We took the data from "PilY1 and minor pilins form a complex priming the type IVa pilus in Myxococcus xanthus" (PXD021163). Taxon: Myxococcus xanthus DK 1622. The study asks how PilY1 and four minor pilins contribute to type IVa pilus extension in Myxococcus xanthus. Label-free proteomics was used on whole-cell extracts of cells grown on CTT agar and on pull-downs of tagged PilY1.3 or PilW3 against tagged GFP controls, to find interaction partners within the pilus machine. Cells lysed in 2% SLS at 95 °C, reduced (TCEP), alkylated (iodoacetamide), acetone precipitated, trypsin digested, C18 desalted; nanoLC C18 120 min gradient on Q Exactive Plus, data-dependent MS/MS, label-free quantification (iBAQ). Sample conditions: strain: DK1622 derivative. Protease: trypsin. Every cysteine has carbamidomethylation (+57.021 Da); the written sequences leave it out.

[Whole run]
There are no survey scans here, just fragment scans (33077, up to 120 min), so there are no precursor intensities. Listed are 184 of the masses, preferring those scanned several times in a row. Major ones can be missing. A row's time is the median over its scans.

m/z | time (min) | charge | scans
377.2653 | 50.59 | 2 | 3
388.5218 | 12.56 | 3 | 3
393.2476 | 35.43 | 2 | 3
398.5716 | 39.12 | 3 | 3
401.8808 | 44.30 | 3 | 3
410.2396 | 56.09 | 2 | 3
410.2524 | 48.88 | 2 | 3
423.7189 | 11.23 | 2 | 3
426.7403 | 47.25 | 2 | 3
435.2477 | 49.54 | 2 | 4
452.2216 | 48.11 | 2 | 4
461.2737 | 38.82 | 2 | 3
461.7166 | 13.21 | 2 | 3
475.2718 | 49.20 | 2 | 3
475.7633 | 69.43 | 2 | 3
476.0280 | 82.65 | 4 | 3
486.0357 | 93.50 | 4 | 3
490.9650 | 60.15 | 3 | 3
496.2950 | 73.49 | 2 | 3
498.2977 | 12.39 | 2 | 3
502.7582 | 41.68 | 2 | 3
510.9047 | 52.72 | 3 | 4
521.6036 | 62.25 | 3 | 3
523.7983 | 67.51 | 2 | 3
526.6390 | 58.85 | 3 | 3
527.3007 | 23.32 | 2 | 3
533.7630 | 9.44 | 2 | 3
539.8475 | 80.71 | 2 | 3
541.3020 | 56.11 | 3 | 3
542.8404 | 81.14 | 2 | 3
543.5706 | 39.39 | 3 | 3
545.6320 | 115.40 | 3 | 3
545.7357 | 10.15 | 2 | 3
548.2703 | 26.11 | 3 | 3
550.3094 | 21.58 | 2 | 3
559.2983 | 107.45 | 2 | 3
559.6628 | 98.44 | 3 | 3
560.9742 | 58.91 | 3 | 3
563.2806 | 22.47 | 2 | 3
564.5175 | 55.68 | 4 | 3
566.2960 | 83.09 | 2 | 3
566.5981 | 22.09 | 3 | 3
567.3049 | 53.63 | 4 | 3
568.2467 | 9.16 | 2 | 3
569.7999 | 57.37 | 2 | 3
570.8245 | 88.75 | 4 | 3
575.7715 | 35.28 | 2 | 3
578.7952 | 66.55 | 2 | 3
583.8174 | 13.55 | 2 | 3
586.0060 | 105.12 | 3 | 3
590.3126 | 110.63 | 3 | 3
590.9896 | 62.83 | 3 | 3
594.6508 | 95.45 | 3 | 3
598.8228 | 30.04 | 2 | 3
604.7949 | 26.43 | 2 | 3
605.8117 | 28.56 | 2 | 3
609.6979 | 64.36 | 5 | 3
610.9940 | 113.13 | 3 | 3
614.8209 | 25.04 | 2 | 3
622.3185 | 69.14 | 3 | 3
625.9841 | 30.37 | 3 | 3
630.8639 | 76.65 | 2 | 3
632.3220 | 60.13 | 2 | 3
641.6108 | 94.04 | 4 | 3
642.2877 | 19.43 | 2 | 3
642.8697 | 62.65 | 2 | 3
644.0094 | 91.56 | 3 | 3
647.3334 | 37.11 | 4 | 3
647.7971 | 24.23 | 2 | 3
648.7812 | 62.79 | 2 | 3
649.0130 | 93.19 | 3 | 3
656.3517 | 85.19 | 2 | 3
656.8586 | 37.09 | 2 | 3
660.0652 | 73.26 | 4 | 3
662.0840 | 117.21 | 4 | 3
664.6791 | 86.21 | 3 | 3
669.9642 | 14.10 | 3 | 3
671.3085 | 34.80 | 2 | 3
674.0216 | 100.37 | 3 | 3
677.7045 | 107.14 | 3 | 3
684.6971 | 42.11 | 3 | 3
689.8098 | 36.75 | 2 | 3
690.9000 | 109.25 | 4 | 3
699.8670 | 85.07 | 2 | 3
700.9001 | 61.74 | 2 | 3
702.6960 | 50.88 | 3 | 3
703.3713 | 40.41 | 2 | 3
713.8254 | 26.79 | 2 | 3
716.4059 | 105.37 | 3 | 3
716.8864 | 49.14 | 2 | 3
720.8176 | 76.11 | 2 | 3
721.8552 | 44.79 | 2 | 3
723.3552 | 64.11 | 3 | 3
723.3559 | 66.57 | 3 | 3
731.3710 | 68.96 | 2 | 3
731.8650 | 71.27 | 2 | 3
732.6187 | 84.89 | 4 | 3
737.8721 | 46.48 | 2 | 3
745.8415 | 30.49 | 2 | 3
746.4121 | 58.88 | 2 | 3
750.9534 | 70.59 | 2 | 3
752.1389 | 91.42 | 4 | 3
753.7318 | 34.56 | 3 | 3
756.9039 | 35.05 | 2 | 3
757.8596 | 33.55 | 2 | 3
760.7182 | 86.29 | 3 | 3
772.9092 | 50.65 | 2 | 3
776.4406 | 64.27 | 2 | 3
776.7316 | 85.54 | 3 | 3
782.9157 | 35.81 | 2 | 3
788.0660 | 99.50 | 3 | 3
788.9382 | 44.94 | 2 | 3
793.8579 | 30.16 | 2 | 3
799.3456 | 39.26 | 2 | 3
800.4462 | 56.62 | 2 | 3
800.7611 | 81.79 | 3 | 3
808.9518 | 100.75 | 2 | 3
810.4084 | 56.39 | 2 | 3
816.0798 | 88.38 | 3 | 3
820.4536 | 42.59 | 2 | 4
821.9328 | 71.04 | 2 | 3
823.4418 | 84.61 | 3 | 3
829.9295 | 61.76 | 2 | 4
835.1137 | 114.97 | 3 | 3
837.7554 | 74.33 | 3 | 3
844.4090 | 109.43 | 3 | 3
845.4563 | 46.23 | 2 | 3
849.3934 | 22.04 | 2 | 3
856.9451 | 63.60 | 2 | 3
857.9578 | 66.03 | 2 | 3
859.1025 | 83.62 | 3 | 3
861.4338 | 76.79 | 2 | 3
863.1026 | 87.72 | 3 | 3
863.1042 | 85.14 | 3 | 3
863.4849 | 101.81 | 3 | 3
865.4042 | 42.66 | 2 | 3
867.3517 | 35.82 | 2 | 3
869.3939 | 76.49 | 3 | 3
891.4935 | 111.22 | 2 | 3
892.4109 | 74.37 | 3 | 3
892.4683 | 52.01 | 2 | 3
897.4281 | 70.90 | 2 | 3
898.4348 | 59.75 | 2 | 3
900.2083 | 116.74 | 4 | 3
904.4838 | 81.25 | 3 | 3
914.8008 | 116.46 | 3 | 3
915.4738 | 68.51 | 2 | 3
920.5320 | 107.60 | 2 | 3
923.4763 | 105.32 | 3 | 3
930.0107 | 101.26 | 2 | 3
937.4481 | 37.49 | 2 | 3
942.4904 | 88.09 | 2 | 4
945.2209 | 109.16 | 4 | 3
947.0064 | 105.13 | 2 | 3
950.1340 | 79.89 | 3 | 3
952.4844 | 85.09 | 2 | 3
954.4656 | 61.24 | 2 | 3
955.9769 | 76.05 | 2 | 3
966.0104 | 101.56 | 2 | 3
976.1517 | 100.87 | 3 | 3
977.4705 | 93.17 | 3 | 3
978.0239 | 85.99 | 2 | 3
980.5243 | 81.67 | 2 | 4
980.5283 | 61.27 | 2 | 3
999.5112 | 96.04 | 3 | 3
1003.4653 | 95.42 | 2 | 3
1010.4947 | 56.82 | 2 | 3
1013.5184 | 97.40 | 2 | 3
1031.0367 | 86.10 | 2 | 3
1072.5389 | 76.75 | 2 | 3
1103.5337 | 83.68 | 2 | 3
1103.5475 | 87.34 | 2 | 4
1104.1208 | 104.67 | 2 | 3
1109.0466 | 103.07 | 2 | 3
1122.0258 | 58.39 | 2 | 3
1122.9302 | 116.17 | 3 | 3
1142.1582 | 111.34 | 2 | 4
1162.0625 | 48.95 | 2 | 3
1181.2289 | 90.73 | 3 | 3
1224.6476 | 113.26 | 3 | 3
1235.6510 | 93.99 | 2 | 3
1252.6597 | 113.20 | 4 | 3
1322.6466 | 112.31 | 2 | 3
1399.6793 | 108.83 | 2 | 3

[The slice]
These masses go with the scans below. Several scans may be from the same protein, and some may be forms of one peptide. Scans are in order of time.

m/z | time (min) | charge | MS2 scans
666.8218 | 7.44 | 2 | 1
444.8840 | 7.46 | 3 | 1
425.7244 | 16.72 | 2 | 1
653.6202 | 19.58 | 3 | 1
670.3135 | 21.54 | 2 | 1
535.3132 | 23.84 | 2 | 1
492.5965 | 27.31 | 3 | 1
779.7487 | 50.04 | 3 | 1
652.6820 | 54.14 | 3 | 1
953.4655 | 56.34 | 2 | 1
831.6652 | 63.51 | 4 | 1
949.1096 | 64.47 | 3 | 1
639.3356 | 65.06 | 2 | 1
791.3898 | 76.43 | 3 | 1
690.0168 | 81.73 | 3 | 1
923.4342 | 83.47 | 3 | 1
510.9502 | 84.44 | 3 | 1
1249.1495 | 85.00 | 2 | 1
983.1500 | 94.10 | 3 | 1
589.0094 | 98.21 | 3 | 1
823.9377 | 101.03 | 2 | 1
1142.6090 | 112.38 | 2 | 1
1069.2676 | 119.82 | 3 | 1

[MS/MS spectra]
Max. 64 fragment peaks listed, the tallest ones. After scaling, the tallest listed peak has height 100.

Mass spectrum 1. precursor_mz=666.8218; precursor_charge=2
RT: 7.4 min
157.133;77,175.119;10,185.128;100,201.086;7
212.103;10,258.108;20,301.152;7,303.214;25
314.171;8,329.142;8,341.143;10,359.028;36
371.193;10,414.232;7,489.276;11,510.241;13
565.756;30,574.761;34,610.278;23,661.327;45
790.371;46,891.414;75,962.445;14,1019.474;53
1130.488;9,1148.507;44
Peaks accounted for:
* 157.133 = a2
* 185.128 = b2
* 201.086 = int. AE
* 258.108 = int. AEG
* 303.214 = y2
* 314.171 = b3
* 371.193 = b4
* 489.276 = y4
* 510.241 = y10 2+
* 565.756 = y11-H2O 2+
* 574.761 = y11 2+
* 610.278 = y12 2+
* 661.327 = y6
* 790.371 = y7
* 891.414 = y8
* 962.445 = y9
* 1019.474 = y10
* 1148.507 = y11
Candidates:
1. LAEGATEGDADRK (very strong)
Source protein: von Willebrand factor type A domain protein (MXAN_3574, Q1D6F9)

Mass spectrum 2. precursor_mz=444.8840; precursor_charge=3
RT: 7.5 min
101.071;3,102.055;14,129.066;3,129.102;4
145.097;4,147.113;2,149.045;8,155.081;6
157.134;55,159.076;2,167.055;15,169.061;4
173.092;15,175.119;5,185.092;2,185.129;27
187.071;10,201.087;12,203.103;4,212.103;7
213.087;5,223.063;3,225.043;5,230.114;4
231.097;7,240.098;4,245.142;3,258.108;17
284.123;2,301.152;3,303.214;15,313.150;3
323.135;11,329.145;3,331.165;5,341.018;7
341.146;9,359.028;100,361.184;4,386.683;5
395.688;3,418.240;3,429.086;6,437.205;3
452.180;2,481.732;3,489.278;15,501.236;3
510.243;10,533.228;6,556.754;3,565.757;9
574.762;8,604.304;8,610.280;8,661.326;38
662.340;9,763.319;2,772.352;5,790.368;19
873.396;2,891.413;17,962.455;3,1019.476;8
The same neutral mass as scan 1, at another charge and at about the same time. Shared peaks include that scan's y6, y7, y8, y9, y10, y10 2+, y11 2+ and y12 2+.
Peaks accounted for:
* 101.071 = int. GA-CO
* 102.055 = imm E
* 129.066 = int. GA
* 129.102 = y1-H2O
* 145.097 = int. AT-CO
* 147.113 = y1
* 155.081 = int. AT-H2O
* 157.134 = a2
* 159.076 = int. EG-CO
* 169.061 = int. EG-H2O
* 173.092 = int. AT
* 185.129 = b2
* 187.071 = int. EG
* 201.087 = int. AE
* 203.103 = int. TE-CO
* 212.103 = int. GAT-H2O
* 213.087 = int. TE-H2O
* 230.114 = int. GAT
* 231.097 = int. TE
* 240.098 = int. AEG-H2O
* 245.142 = y4 2+
* 258.108 = int. AEG
* 303.214 = y2
* 329.145 = int. AEGA
* 331.165 = y6 2+
* 386.683 = y7-H2O 2+
* 395.688 = y7 2+
* 418.240 = y3
* 437.205 = y8-H2O 2+
* 481.732 = y9 2+
* 489.278 = y4
* 501.236 = y10-H2O 2+
* 510.243 = y10 2+
* 565.757 = y11-H2O 2+
* 574.762 = y11 2+
* 604.304 = y5
* 610.280 = y12 2+
* 661.326 = y6
* 772.352 = y7-H2O
* 790.368 = y7
* 891.413 = y8
* 962.455 = y9
* 1019.476 = y10
Candidates:
1. LAEGATEGDADRK (very strong)
Source protein: von Willebrand factor type A domain protein (MXAN_3574, Q1D6F9)

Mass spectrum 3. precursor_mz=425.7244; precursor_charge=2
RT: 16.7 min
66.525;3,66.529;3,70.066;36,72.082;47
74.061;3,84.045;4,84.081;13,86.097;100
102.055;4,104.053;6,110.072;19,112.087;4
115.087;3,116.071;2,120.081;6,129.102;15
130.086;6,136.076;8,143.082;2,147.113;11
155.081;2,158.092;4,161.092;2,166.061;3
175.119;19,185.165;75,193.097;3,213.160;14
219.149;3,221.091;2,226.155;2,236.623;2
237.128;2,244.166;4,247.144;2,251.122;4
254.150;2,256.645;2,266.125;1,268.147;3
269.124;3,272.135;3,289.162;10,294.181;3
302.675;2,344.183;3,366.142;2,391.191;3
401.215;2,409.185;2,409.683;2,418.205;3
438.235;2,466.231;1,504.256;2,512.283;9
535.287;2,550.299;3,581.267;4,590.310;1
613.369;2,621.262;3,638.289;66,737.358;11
Peaks accounted for:
* 72.082 = imm V
* 84.045 = imm E-H2O
* 86.097 = imm L/I
* 102.055 = imm E
* 112.087 = imm R-NH3
* 136.076 = imm Y
* 158.092 = y1-NH3
* 175.119 = y1
* 185.165 = a2
* 193.097 = int. GY-CO
* 213.160 = b2
* 221.091 = int. GY
* 272.135 = y2-NH3
* 289.162 = y2
* 418.205 = y3
* 581.267 = y4
* 621.262 = y5-NH3
* 638.289 = y5
* 737.358 = y6
Candidates:
1. LVGYENR (very strong)
Source protein: von Willebrand factor type A domain protein (MXAN_3574, Q1D6F9)

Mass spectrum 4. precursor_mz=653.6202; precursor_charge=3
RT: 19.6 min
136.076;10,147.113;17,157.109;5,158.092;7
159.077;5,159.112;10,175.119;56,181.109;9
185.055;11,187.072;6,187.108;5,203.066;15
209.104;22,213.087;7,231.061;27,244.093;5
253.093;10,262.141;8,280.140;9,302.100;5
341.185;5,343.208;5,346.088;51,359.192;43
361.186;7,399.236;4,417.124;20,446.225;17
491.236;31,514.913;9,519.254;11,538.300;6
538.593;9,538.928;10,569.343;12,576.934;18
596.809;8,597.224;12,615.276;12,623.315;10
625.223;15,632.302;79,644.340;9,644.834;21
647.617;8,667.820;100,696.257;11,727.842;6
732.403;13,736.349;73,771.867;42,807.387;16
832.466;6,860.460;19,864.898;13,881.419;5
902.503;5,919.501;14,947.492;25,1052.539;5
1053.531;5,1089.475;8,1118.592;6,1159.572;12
Peaks accounted for:
* 136.076 = imm Y
* 157.109 = y1-H2O
* 158.092 = y1-NH3
* 159.077 = int. DA-CO
* 175.119 = y1
* 181.109 = int. AH-CO
* 187.072 = int. DA
* 203.066 = a2
* 209.104 = int. AH
* 231.061 = b2
* 280.140 = int. AAH
* 302.100 = int. DDA
* 346.088 = b3
* 361.186 = y3
* 417.124 = b4
* 519.254 = y8 2+
* 538.593 = y14 3+
* 538.928 = y14 3+ M+1
* 576.934 = y15 3+
* 597.224 = a6
* 615.276 = y16 3+
* 623.315 = y5
* 625.223 = b6
* 632.302 = y10 2+
* 647.617 = prec-H2O 3+
* 667.820 = y11 2+
* 696.257 = b7
* 727.842 = y12-NH3 2+
* 736.349 = y12 2+
* 771.867 = y13 2+
* 807.387 = y14 2+
* 864.898 = y15 2+
Candidates:
1. DDDAAHAPEREEYVADR (very strong)
Source protein: von Willebrand factor type A domain protein (MXAN_3574, Q1D6F9)
Probably co-isolated: RIEAVYQSPDK/2 at m/z 653.34, with y1 147.113, y2 262.141, y3 359.192, b3 399.236, y4 446.225, b5 569.343, b6 732.403, b7 860.460, b8 947.492, b10 1159.572

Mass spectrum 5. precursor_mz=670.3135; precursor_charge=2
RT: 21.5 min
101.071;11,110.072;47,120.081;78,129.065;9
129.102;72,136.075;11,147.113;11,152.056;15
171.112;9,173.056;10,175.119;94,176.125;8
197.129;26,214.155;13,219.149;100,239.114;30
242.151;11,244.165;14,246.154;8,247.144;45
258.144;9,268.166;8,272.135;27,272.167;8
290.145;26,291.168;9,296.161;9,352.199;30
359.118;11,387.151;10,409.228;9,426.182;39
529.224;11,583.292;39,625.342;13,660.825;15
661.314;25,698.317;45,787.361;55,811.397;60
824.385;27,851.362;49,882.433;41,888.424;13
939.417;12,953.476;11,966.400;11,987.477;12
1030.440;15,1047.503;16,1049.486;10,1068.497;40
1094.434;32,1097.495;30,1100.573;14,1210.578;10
Peaks accounted for:
* 110.072 = imm H
* 173.056 = b2
* 175.119 = y1
* 176.125 = y1 M+1
* 387.151 = b4
* 409.228 = y3
* 529.224 = b6
* 583.292 = y5
* 661.314 = prec-H2O 2+
* 698.317 = y6
* 811.397 = y7
* 882.433 = y8
* 953.476 = y9
* 1068.497 = y10
Candidates:
1. GDVDAALDSSPHR (very strong)
Source protein: xanthine dehydrogenase (MXAN_3143, Q1D7M7)

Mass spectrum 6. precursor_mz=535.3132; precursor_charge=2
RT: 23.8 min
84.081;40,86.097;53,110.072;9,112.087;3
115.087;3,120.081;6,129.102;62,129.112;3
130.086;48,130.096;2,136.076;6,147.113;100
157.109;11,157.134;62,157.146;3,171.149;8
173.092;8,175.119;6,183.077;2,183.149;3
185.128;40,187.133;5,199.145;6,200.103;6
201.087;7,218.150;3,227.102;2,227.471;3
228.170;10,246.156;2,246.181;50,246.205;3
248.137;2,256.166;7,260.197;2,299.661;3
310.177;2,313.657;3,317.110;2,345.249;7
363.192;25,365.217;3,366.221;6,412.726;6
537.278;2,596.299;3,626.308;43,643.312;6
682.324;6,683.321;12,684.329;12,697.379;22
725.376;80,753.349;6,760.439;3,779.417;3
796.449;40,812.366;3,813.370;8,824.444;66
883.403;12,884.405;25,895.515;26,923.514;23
Peaks accounted for:
* 84.081 = imm K-NH3
* 112.087 = imm R-NH3
* 129.102 = y1-H2O
* 129.112 = a1
* 130.086 = y1-NH3
* 147.113 = y1
* 171.149 = int. VV-CO
* 199.145 = int. VV
* 228.170 = y2-H2O
* 246.181 = y2
* 248.137 = b5 2+
* 313.657 = b6 2+
* 345.249 = y3
* 363.192 = b7 2+
* 365.217 = y7 2+
* 412.726 = b8 2+
* 626.308 = b6
* 697.379 = a7
* 725.376 = b7
* 796.449 = a8
* 824.444 = b8
* 895.515 = y9-H2O
* 923.514 = b9
Candidates:
1. RPSGPMVVVK (very strong)
Source protein: 30S ribosomal protein S1 (BHS09_17520, A0AAE6KWN0)

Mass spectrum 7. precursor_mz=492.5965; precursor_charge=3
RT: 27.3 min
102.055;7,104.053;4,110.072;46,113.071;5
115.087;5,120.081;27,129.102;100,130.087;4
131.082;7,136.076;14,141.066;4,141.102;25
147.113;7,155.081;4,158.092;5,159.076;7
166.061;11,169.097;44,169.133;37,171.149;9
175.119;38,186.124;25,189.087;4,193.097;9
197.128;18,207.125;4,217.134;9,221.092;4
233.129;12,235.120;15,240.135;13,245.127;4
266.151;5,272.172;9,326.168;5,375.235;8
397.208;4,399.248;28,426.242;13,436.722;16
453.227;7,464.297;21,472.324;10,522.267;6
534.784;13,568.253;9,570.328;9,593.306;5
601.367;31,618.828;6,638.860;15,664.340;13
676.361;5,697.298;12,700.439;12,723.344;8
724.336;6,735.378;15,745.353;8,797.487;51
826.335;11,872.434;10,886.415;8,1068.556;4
Peaks accounted for:
* 110.072 = imm H
* 136.076 = imm Y
* 141.102 = a2
* 158.092 = y1-NH3
* 169.097 = b2
* 175.119 = y1
* 240.135 = b3
* 266.151 = int. PAP
* 436.722 = y8 2+
* 522.267 = y4
* 534.784 = y10 2+
* 593.306 = y5
* 618.828 = y12 2+
* 664.340 = y6
* 735.378 = y7
* 872.434 = y8
* 1068.556 = y10
Candidates:
1. PAAPAPVHAAAPSYR (strong)

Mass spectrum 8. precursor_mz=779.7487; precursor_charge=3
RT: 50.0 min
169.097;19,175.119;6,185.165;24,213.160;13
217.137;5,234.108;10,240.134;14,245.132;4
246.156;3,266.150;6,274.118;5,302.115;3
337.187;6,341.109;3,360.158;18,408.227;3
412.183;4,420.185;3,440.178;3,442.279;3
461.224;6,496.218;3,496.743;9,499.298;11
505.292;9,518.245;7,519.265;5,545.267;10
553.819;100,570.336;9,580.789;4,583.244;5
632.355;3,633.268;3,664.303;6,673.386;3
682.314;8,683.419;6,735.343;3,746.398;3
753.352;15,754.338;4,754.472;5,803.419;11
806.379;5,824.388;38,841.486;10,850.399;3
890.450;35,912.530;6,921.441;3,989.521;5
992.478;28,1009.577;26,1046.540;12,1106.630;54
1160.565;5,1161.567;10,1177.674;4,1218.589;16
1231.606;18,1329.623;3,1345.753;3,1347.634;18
Peaks accounted for:
* 169.097 = int. AP
* 175.119 = y1
* 240.134 = int. AAP
* 246.156 = y2
* 266.150 = int. PAP
* 337.187 = int. APAP
* 408.227 = int. PAPAA
* 442.279 = y4
* 461.224 = b10 2+
* 496.218 = b5
* 496.743 = b11 2+
* 499.298 = y5
* 505.292 = y11 2+
* 545.267 = b12 2+
* 553.819 = y12 2+
* 570.336 = y6
* 580.789 = b13 2+
* 583.244 = b6
* 664.303 = b7-H2O
* 673.386 = y15 2+
* 682.314 = b7
* 683.419 = y7
* 735.343 = b8-H2O
* 753.352 = b8
* 806.379 = b9-H2O
* 824.388 = b9
* 841.486 = y9
* 912.530 = y10
* 921.441 = b10
* 992.478 = b11
* 1009.577 = y11
* 1046.540 = b24 2+
* 1106.630 = y12
* 1160.565 = b13
* 1177.674 = y13
* 1231.606 = b14
* 1345.753 = y15
Candidates:
1. ASAEHSVAAPAPAAPPASALAGPVAR (very strong)
Source protein: von Willebrand factor type A domain protein (MXAN_3574, Q1D6F9)

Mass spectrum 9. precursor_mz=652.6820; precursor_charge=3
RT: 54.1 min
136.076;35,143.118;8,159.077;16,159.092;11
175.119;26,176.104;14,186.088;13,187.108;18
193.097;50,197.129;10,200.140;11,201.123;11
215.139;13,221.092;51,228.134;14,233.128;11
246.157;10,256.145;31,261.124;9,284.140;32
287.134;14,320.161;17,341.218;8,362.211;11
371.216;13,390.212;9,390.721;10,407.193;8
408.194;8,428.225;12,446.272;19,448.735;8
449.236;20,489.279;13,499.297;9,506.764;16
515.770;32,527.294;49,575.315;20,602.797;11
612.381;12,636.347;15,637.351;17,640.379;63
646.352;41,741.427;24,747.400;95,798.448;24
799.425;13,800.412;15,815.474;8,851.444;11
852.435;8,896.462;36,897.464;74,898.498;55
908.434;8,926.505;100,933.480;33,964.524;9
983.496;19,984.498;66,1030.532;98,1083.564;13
Peaks accounted for:
* 159.077 = int. TG
* 159.092 = imm W
* 175.119 = y1
* 186.088 = int. GQ
* 197.129 = int. LT-H2O
* 201.123 = int. TV
* 215.139 = int. LT
* 246.157 = y2
* 256.145 = int. PW-CO
* 284.140 = int. PW
* 287.134 = int. TGQ
* 362.211 = b7-H2O 2+
* 371.216 = b7 2+
* 390.721 = b8-H2O 2+
* 428.225 = b4
* 446.272 = y4
* 499.297 = a5
* 506.764 = y9-H2O 2+
* 515.770 = y9 2+
* 527.294 = b5
* 575.315 = y5
* 612.381 = a6
* 640.379 = b6
* 646.352 = y6
* 741.427 = b7
* 747.400 = y7
* 798.448 = b8
* 926.505 = b9
* 933.480 = y8
* 1030.532 = y9
Candidates:
1. RAEAVLTGQPWTAETVAR (very strong)
Source protein: xanthine dehydrogenase (MXAN_3143, Q1D7M7)
Probably co-isolated: GYVSPYFVTNR/2 at m/z 651.83, with b2 221.092, b3 320.161, y3 390.212, b4 407.193, y4 489.279, y5 636.347, y7 896.462, y8 983.496

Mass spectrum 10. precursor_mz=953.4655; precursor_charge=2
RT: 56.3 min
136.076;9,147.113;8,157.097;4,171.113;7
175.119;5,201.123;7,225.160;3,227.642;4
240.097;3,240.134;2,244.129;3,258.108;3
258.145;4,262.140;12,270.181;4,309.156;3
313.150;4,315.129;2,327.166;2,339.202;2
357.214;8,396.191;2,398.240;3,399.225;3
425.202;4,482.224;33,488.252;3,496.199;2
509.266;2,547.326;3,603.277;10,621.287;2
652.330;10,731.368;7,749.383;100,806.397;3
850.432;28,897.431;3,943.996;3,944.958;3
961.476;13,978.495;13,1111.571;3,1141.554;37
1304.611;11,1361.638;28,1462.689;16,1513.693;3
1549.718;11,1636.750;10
Peaks accounted for:
* 136.076 = imm Y
* 147.113 = y1
* 157.097 = b2
* 171.113 = int. GL
* 201.123 = int. LS
* 240.134 = int. GLS-H2O
* 244.129 = y2-H2O
* 258.145 = int. GLS
* 262.140 = y2
* 270.181 = b3
* 309.156 = int. QTP-H2O
* 327.166 = int. QTP
* 339.202 = b4-H2O
* 357.214 = b4
* 425.202 = y3
* 482.224 = y4
* 488.252 = int. PGIGY
* 603.277 = int. PGIGYD
* 652.330 = y6
* 731.368 = y7-H2O
* 749.383 = y7
* 850.432 = y8
* 944.958 = prec-NH3 2+
* 978.495 = y9
* 1141.554 = y10
* 1304.611 = y11
* 1361.638 = y12
* 1462.689 = y13
* 1549.718 = y14
* 1636.750 = y15
Candidates:
1. VGLSSTGYYQTPGIGYDK (very strong)
Source protein: xanthine dehydrogenase (MXAN_3143, Q1D7M7)

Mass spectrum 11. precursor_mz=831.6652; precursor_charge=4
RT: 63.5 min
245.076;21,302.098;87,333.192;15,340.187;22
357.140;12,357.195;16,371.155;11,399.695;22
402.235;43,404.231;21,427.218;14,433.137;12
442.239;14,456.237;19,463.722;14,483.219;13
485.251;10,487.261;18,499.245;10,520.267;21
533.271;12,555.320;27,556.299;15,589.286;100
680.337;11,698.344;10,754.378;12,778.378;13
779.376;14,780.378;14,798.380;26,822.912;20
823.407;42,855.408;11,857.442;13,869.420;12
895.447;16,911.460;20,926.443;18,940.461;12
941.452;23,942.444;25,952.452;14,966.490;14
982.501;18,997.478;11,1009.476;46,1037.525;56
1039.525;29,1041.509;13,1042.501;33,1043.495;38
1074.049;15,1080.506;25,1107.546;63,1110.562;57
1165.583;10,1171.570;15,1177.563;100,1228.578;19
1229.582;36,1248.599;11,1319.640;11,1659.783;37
Peaks accounted for:
* 333.192 = y2
* 340.187 = int. PLE
* 357.195 = b3
* 371.155 = int. PSAD
* 399.695 = b8 2+
* 404.231 = y3
* 427.218 = int. PLES
* 456.237 = b9 2+
* 483.219 = int. PQDAA
* 520.267 = b11 2+
* 533.271 = y4
* 589.286 = y11 2+
* 680.337 = y5
* 780.378 = b8-H2O
* 798.380 = b8
* 911.460 = b9
* 952.452 = y8
* 982.501 = b10
* 1009.476 = y9
* 1039.525 = b11
* 1074.049 = b22 2+
* 1080.506 = y10
* 1107.546 = y21 2+
* 1110.562 = b12
* 1171.570 = y23 2+
* 1177.563 = y11
* 1248.599 = y12
* 1319.640 = y13
* 1659.783 = y16
Candidates:
1. PMKPSADALAGAPLESKPQDAAPAGGNTFEAWK (very strong)
Source protein: von Willebrand factor type A domain protein (MXAN_3574, Q1D6F9)

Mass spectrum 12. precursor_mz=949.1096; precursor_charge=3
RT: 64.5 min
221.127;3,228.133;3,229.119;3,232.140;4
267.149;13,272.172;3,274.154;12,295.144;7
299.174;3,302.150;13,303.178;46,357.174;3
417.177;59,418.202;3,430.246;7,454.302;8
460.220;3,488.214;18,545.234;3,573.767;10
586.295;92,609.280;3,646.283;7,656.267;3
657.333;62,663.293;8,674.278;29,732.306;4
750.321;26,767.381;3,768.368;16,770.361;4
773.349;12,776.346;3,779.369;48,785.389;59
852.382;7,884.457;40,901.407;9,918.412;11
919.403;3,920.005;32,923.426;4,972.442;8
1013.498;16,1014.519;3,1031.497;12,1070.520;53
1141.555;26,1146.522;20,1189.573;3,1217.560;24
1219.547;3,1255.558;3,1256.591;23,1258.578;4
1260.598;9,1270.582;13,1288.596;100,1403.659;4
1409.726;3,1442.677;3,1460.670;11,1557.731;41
Peaks accounted for:
* 228.133 = int. VQ
* 229.119 = int. LD
* 232.140 = y2
* 267.149 = a2
* 295.144 = b2
* 299.174 = int. VQA
* 302.150 = int. PGF
* 303.178 = y3
* 357.174 = int. EVQ
* 417.177 = int. PGFD
* 418.202 = y4
* 488.214 = int. PGFDA
* 545.234 = int. PGFDAG
* 573.767 = b11 2+
* 586.295 = y6
* 609.280 = b12 2+
* 657.333 = y7
* 663.293 = b6
* 732.306 = b7-H2O
* 750.321 = b7
* 767.381 = y8-H2O
* 768.368 = y8-NH3
* 770.361 = y16-H2O 2+
* 779.369 = y16 2+
* 785.389 = y8
* 884.457 = y9
* 918.412 = b9
* 972.442 = b20-H2O 2+
* 1013.498 = y10
* 1031.497 = b10
* 1070.520 = y11
* 1141.555 = y12
* 1146.522 = b11
* 1189.573 = a12
* 1217.560 = b12
* 1256.591 = y13
* 1260.598 = a13
* 1270.582 = b13-H2O
* 1288.596 = b13
* 1403.659 = y14
* 1442.677 = b15
* 1460.670 = y15
* 1557.731 = y16
Candidates:
1. FFSGSHSPALDAAPGFDAGEVQAPADAGR (very strong)
Source protein: xanthine dehydrogenase (MXAN_3143, Q1D7M7)

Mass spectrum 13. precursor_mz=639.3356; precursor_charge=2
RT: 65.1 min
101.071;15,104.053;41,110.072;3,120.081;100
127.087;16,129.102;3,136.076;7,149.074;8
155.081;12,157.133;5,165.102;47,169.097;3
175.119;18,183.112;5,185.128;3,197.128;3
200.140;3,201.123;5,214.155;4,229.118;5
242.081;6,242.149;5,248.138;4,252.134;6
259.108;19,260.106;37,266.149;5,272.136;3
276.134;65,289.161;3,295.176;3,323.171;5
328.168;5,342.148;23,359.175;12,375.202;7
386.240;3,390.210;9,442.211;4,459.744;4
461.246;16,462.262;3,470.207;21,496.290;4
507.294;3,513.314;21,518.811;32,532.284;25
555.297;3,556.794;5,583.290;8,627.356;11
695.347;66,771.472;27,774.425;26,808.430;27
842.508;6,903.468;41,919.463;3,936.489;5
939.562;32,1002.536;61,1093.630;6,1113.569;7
Peaks accounted for:
* 101.071 = imm Q
* 120.081 = imm F
* 175.119 = y1
* 248.138 = a2
* 259.108 = b2-NH3
* 276.134 = b2
* 375.202 = b3
* 496.290 = y5-NH3
* 513.314 = y5
* 556.794 = y10-H2O 2+
* 627.356 = y6
* 774.425 = y7
* 903.468 = y8
* 1002.536 = y9
* 1113.569 = y10-NH3
Candidates:
1. FQVEFNPAAVR (very strong)
Source protein: von Willebrand factor type A domain protein (MXAN_3574, Q1D6F9)
Probably co-isolated: LAGPPAPVLSLSR/2 at m/z 639.38, with b2 185.128, b3 242.149, b6 507.294, y7 771.472, y8 842.508, y9 939.562, y11 1093.630

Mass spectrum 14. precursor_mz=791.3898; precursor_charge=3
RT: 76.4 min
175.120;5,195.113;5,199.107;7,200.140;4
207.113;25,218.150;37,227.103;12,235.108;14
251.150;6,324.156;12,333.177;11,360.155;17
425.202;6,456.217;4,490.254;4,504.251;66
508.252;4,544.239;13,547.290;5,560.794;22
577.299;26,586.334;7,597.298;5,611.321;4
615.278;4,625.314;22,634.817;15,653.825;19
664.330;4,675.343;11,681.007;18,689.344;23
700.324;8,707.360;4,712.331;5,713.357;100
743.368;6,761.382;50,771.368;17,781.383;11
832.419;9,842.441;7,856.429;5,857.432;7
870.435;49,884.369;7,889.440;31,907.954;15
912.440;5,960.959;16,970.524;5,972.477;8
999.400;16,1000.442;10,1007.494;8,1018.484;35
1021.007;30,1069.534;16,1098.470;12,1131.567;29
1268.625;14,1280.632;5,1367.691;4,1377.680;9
Peaks accounted for:
* 195.113 = int. PP
* 199.107 = int. PE-CO
* 200.140 = y2-H2O
* 207.113 = a2
* 218.150 = y2
* 227.103 = int. PE
* 235.108 = b2
* 251.150 = int. HL
* 324.156 = y6-NH3 2+
* 333.177 = y3
* 360.155 = int. PFD
* 425.202 = int. PPET
* 544.239 = int. PSPFD
* 577.299 = y5
* 615.278 = int. PSPFDA
* 634.817 = y12 2+
* 664.330 = y6
* 675.343 = y13-H2O 2+
* 681.007 = y20 3+
* 713.357 = y21 3+
* 743.368 = y7-H2O
* 761.382 = y7
* 832.419 = y8
* 857.432 = y17 2+
* 889.440 = y9
* 907.954 = y18 2+
* 972.477 = y19 2+
* 1018.484 = y10
* 1021.007 = y20 2+
* 1069.534 = y21 2+
* 1131.567 = y11
* 1268.625 = y12
* 1367.691 = y13
Candidates:
1. YAPPETGAFAVHLEGAPSPFDAK (very strong)
Source protein: von Willebrand factor type A domain protein (MXAN_3574, Q1D6F9)

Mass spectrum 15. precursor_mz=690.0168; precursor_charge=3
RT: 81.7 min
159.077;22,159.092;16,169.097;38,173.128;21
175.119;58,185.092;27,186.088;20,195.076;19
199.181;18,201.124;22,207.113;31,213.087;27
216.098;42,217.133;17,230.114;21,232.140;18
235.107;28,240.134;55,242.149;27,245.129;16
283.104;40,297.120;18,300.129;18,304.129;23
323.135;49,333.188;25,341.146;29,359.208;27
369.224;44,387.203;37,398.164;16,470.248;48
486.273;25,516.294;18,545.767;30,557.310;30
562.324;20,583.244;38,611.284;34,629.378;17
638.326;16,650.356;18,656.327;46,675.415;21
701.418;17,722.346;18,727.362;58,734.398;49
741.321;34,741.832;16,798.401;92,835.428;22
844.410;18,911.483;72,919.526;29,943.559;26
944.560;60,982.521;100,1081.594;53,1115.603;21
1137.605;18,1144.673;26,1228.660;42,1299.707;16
Peaks accounted for:
* 159.077 = int. TG
* 159.092 = imm W
* 169.097 = int. AP
* 175.119 = y1
* 186.088 = int. QG
* 213.087 = b2-H2O
* 230.114 = int. TQ
* 232.140 = y2
* 240.134 = int. APA
* 300.129 = int. QGN
* 333.188 = y3
* 341.146 = b3-H2O
* 387.203 = int. PAAF
* 398.164 = b4-H2O
* 470.248 = y4
* 486.273 = int. PAAFV
* 557.310 = int. PAAFVA
* 583.244 = b6-H2O
* 650.356 = y12 2+
* 656.327 = y5
* 727.362 = y6
* 734.398 = y14 2+
* 798.401 = y7
* 911.483 = y8
* 982.521 = y9
* 1081.594 = y10
* 1228.660 = y11
* 1299.707 = y12
Candidates:
1. ETQGNAPAAFVALAAWHTGR (very strong)
Source protein: xanthine dehydrogenase (MXAN_3143, Q1D7M7)

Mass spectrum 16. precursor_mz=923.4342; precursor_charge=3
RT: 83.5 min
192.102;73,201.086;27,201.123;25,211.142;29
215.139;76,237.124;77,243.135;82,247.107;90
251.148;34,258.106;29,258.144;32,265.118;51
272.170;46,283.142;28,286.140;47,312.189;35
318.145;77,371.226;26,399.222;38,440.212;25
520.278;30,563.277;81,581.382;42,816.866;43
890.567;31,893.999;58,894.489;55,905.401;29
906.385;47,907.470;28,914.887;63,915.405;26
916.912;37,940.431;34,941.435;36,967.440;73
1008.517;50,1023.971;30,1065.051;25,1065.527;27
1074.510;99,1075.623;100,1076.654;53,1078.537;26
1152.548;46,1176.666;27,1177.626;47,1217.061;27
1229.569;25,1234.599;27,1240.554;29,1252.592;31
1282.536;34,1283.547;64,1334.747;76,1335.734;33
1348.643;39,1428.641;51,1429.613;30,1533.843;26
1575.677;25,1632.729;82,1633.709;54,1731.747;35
Peaks accounted for:
* 237.124 = a2
* 247.107 = b2-H2O
* 258.106 = int. AEG
* 258.144 = y2-H2O
* 265.118 = b2
* 286.140 = int. EGV
* 318.145 = b3-H2O
* 371.226 = int. GVTL
* 520.278 = y4
* 816.866 = y14 2+
* 916.912 = y16 2+
* 967.440 = y17 2+
* 1023.971 = y18 2+
* 1074.510 = y19 2+
* 1152.548 = y21 2+
* 1217.061 = y22 2+
* 1240.554 = y10
* 1252.592 = y23 2+
* 1428.641 = y12
* 1575.677 = y13
* 1632.729 = y14
Candidates:
1. YTAEGVTLTTVGFGMGNYRDDLMEK (very strong)
Source protein: von Willebrand factor type A domain protein (MXAN_3574, Q1D6F9)

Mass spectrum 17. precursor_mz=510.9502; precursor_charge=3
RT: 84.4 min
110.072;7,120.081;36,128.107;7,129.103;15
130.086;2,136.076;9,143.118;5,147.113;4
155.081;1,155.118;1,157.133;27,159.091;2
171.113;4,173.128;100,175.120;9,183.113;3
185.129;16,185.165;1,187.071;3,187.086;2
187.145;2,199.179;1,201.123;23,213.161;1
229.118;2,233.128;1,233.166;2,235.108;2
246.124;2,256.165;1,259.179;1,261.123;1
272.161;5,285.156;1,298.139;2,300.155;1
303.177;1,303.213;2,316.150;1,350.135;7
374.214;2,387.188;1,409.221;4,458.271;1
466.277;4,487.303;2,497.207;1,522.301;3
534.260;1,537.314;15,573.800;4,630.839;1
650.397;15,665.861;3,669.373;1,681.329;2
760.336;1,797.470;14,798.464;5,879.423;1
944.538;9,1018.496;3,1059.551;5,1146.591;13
Peaks accounted for:
* 120.081 = imm F
* 129.103 = y1-H2O
* 130.086 = y1-NH3
* 136.076 = imm Y
* 143.118 = int. VA-CO
* 147.113 = y1
* 157.133 = int. AL-CO
* 171.113 = int. VA
* 173.128 = a2
* 183.113 = b2-H2O
* 185.129 = int. AL
* 201.123 = b2
* 235.108 = int. AY
* 272.161 = b3
* 298.139 = int. LSD-H2O
* 303.213 = y2
* 316.150 = int. LSD
* 350.135 = int. SDF
* 387.188 = int. ALSD
* 466.277 = y3
* 537.314 = y4
* 573.800 = y9 2+
* 650.397 = y5
* 665.861 = y11 2+
* 797.470 = y6
* 944.538 = y7
* 1059.551 = y8
* 1146.591 = y9
Candidates:
1. TVALSDFFLAYRK (weak)
2. TVALSDFFIAYRK (weak)
Source protein: xanthine dehydrogenase (MXAN_3143, Q1D7M7)

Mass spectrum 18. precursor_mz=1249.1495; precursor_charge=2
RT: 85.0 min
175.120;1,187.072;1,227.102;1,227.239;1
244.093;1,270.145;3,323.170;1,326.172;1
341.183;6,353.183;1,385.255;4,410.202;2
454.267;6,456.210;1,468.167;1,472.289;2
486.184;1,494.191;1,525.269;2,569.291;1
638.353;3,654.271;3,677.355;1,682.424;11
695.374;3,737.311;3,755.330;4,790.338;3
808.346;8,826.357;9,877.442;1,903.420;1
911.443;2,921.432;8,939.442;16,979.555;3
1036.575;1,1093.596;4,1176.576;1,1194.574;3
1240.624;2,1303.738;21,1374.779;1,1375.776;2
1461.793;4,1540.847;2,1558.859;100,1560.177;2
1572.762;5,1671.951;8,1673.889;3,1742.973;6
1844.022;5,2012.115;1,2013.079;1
Peaks accounted for:
* 175.120 = y1
* 187.072 = int. EG
* 227.102 = int. EP
* 270.145 = int. PAT
* 341.183 = int. PATA
* 353.183 = int. PSPA
* 385.255 = y3
* 454.267 = int. PATAI
* 468.167 = b5-H2O
* 472.289 = y4
* 486.184 = b5
* 525.269 = int. PSPATA
* 654.271 = b7
* 682.424 = y6
* 737.311 = b8-H2O
* 755.330 = b8
* 808.346 = b9-H2O
* 826.357 = b9
* 911.443 = a10
* 921.432 = b10-H2O
* 939.442 = b10
* 979.555 = y9
* 1036.575 = y10
* 1093.596 = y11
* 1194.574 = b13
* 1240.624 = prec-NH3 2+
* 1303.738 = y13
* 1374.779 = y14
* 1375.776 = y14 M+1
* 1461.793 = y15
* 1540.847 = y16-H2O
* 1558.859 = y16
* 1671.951 = y17
* 1742.973 = y18
* 1844.022 = y19
* 2012.115 = y21
Candidates:
1. DEGPSPATAIPSAPLGGPAEPLSPLR (very strong)
Source protein: xanthine dehydrogenase (MXAN_3143, Q1D7M7)

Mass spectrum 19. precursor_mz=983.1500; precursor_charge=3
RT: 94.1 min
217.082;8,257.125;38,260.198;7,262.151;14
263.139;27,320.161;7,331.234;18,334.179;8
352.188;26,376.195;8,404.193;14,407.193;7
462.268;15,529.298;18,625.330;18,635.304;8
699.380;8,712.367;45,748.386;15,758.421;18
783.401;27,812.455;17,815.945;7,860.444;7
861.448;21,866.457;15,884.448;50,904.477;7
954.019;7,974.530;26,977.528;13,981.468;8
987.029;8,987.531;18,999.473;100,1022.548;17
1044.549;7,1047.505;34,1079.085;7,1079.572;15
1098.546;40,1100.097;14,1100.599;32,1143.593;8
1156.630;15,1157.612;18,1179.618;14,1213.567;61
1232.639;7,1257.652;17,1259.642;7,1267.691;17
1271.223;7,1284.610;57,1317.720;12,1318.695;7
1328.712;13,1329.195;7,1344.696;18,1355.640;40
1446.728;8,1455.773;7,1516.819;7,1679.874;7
Peaks accounted for:
* 217.082 = int. DT
* 257.125 = b3
* 262.151 = y2
* 320.161 = int. TFA
* 376.195 = a4
* 404.193 = b4
* 462.268 = y4
* 625.330 = y5
* 712.367 = y6
* 783.401 = y7
* 884.448 = y8
* 981.468 = y9-H2O
* 999.473 = y9
* 1047.505 = b10
* 1098.546 = y10
* 1213.567 = y11
* 1257.652 = b12
* 1284.610 = y12
* 1355.640 = y13
Candidates:
1. ANAFVETAKDPLSTFAADVDTASYTVSR (very strong)
Source protein: von Willebrand factor type A domain protein (MXAN_3574, Q1D6F9)
Probably co-isolated: KYDEVLGVHLIGPHATELLAEACVALK/3 at m/z 982.87, with y2 260.198, y3 331.234, b3 407.193, b5 635.304, b6 748.386, y8 861.448, b8 904.477, y9 974.530, y16 1679.874

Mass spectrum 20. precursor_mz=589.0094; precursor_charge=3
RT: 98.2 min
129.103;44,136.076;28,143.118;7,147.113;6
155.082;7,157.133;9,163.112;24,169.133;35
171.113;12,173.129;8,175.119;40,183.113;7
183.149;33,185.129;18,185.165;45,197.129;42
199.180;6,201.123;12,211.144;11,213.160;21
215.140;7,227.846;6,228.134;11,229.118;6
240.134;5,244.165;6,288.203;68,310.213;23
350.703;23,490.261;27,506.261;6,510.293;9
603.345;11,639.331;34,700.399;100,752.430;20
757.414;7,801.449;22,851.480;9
Peaks accounted for:
* 157.133 = int. LA-CO
* 169.133 = int. PV-CO
* 173.129 = int. IS-CO
* 175.119 = y1
* 183.113 = int. IS-H2O
* 183.149 = int. LP-CO
* 185.129 = int. LA
* 185.165 = a2
* 197.129 = int. PV
* 201.123 = int. IS
* 211.144 = int. LP
* 213.160 = b2
* 215.140 = int. IT
* 229.118 = int. DL
* 288.203 = y2
* 310.213 = b3
* 350.703 = y6 2+
* 490.261 = y4
* 510.293 = int. PVLAE
* 603.345 = y5
* 639.331 = int. PVLAEE
* 700.399 = y6
* 801.449 = y7
* 851.480 = b8
Candidates:
1. VLPVLAEEITPISDLR (very strong)
Source protein: xanthine dehydrogenase (MXAN_3143, Q1D7M7)

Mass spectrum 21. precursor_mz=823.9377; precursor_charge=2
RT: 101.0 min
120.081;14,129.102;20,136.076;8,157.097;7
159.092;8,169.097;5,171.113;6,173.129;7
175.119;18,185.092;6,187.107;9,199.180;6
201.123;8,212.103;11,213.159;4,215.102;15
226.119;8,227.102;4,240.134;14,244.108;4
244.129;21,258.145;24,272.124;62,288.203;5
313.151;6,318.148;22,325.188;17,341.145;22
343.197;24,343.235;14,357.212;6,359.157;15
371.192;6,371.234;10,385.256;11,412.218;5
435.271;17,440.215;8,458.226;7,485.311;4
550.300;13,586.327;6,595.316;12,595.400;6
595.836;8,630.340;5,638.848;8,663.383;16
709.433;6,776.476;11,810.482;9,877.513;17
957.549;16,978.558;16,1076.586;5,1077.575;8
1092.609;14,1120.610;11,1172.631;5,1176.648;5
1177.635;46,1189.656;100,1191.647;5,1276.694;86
Peaks accounted for:
* 120.081 = imm F
* 129.102 = int. GV-CO
* 157.097 = int. GV
* 175.119 = y1
* 185.092 = int. SP
* 187.107 = a2
* 212.103 = int. PN
* 215.102 = b2
* 244.129 = a3
* 272.124 = b3
* 288.203 = y2
* 313.151 = int. PNT
* 343.197 = a4
* 359.157 = int. DGVS
* 371.192 = b4
* 435.271 = y3
* 440.215 = b5-H2O
* 458.226 = b5
* 550.300 = y4
* 586.327 = y10-H2O 2+
* 630.340 = y11-NH3 2+
* 638.848 = y11 2+
* 663.383 = y5
* 877.513 = y7
* 978.558 = y8
* 1092.609 = y9
* 1172.631 = y10-NH3
* 1189.656 = y10
* 1276.694 = y11
Candidates:
1. VDGVSPNTTLLDFLR (very strong)
Source protein: xanthine dehydrogenase (MXAN_3143, Q1D7M7)

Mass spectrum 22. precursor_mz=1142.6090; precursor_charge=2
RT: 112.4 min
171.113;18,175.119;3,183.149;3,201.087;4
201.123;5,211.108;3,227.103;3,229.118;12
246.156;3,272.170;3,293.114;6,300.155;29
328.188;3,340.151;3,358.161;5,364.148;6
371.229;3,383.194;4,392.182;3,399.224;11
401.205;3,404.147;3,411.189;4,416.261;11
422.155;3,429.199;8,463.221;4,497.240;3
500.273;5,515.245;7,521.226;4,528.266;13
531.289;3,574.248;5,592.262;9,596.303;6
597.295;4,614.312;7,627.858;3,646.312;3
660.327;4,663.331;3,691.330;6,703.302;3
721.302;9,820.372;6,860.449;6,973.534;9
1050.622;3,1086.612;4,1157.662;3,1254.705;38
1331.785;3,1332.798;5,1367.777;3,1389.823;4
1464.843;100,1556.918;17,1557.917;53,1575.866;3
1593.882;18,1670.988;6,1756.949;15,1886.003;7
Peaks accounted for:
* 171.113 = b2
* 175.119 = y1
* 201.123 = int. TV
* 211.108 = int. VE-H2O
* 227.103 = int. EP
* 229.118 = int. VE
* 246.156 = y2
* 293.114 = int. EY
* 300.155 = b3
* 328.188 = int. VEV
* 340.151 = int. EVE-H2O
* 358.161 = int. EVE
* 371.229 = a4
* 392.182 = int. VEY
* 399.224 = b4
* 404.147 = int. EYE-H2O
* 416.261 = y4
* 422.155 = int. EYE
* 500.273 = a5
* 521.226 = int. EVEY
* 528.266 = b5
* 531.289 = y5
* 627.858 = y12 2+
* 660.327 = y6
* 663.331 = a6
* 691.330 = b6
* 820.372 = b7
* 860.449 = y8
* 973.534 = y9
* 1086.612 = y10
* 1157.662 = y11
* 1254.705 = y12
* 1367.777 = y13
* 1464.843 = y14
* 1575.866 = y15-H2O
* 1593.882 = y15
* 1756.949 = y16
* 1886.003 = y17
Candidates:
1. AVEVEYEPLPAILTVEDAVAR (very strong)
Source protein: xanthine dehydrogenase (MXAN_3143, Q1D7M7)

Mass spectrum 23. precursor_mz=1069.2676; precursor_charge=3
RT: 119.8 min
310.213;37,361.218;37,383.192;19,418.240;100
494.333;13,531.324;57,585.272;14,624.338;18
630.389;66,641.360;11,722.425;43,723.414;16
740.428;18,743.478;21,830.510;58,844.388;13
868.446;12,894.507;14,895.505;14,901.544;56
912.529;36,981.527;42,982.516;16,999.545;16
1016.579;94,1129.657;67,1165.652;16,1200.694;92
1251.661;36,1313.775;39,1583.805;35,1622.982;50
Peaks accounted for:
* 310.213 = int. PVL
* 361.218 = y3
* 383.192 = int. PIGD
* 418.240 = y4
* 494.333 = int. PVLLA
* 531.324 = y5
* 585.272 = int. PIGDMA
* 624.338 = b7-NH3
* 630.389 = y6
* 641.360 = b7
* 722.425 = b8-H2O
* 740.428 = b8
* 743.478 = y7
* 830.510 = y8
* 894.507 = b10-H2O
* 895.505 = b10-H2O M+1
* 901.544 = y9
* 981.527 = b11-H2O
* 982.516 = b11-NH3
* 999.545 = b11
* 1016.579 = y10
* 1129.657 = y11
* 1200.694 = y12
* 1313.775 = y13
* 1583.805 = b17
* 1622.982 = y16
Candidates:
1. ATLAGNLVTASPIGDMAPVLLALDASLVLGSVR (very strong)
Source protein: xanthine dehydrogenase (MXAN_3143, Q1D7M7)

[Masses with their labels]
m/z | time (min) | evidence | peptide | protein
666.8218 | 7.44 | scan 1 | LAEGATEGDADRK | von Willebrand factor type A domain protein (Q1D6F9)
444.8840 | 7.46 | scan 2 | LAEGATEGDADRK | von Willebrand factor type A domain protein (Q1D6F9)
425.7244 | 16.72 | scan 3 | LVGYENR | von Willebrand factor type A domain protein (Q1D6F9)
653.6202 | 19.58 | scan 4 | DDDAAHAPEREEYVADR | von Willebrand factor type A domain protein (Q1D6F9)
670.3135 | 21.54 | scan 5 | GDVDAALDSSPHR | xanthine dehydrogenase (Q1D7M7)
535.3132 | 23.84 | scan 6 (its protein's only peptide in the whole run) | RPSGPMVVVK | 30S ribosomal protein S1 (A0AAE6KWN0) (rests on one peptide)
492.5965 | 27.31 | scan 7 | PAAPAPVHAAAPSYR | -
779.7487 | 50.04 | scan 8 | ASAEHSVAAPAPAAPPASALAGPVAR | von Willebrand factor type A domain protein (Q1D6F9)
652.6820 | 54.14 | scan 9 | RAEAVLTGQPWTAETVAR | xanthine dehydrogenase (Q1D7M7)
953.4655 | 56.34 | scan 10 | VGLSSTGYYQTPGIGYDK | xanthine dehydrogenase (Q1D7M7)
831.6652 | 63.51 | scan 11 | PMKPSADALAGAPLESKPQDAAPAGGNTFEAWK | von Willebrand factor type A domain protein (Q1D6F9)
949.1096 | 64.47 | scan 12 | FFSGSHSPALDAAPGFDAGEVQAPADAGR | xanthine dehydrogenase (Q1D7M7)
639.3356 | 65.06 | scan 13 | FQVEFNPAAVR | von Willebrand factor type A domain protein (Q1D6F9)
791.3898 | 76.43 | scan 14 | YAPPETGAFAVHLEGAPSPFDAK | von Willebrand factor type A domain protein (Q1D6F9)
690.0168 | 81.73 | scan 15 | ETQGNAPAAFVALAAWHTGR | xanthine dehydrogenase (Q1D7M7)
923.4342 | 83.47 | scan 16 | YTAEGVTLTTVGFGMGNYRDDLMEK | von Willebrand factor type A domain protein (Q1D6F9)
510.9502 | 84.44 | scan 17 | TVALSDFFLAYRK (I or L uncertain) | xanthine dehydrogenase (Q1D7M7)
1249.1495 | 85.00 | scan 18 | DEGPSPATAIPSAPLGGPAEPLSPLR | xanthine dehydrogenase (Q1D7M7)
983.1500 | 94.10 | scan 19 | ANAFVETAKDPLSTFAADVDTASYTVSR | von Willebrand factor type A domain protein (Q1D6F9)
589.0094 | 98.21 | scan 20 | VLPVLAEEITPISDLR | xanthine dehydrogenase (Q1D7M7)
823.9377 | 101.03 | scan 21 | VDGVSPNTTLLDFLR | xanthine dehydrogenase (Q1D7M7)
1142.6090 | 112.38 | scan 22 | AVEVEYEPLPAILTVEDAVAR | xanthine dehydrogenase (Q1D7M7)
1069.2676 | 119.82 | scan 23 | ATLAGNLVTASPIGDMAPVLLALDASLVLGSVR | xanthine dehydrogenase (Q1D7M7)

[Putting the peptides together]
- Scans 1, 2, 3, 4, 8, 11, 13, 14, 16 and 19: 9 peptides of von Willebrand factor type A domain protein (MXAN_3574, Q1D6F9). These scans cover residues 48-90, 114-174, 201-223, 370-394, 433-443, 447-453 and 560-572 of its 592 residues.
- Scans 5, 9, 10, 12, 15, 17, 18, 20, 21, 22 and 23: 11 peptides of xanthine dehydrogenase (MXAN_3143, Q1D7M7). These scans cover residues 16-30, 164-189, 296-328, 332-344, 420-453, 470-498, 608-628, 641-653, 725-744 and 1079-1096 of its 1273 residues.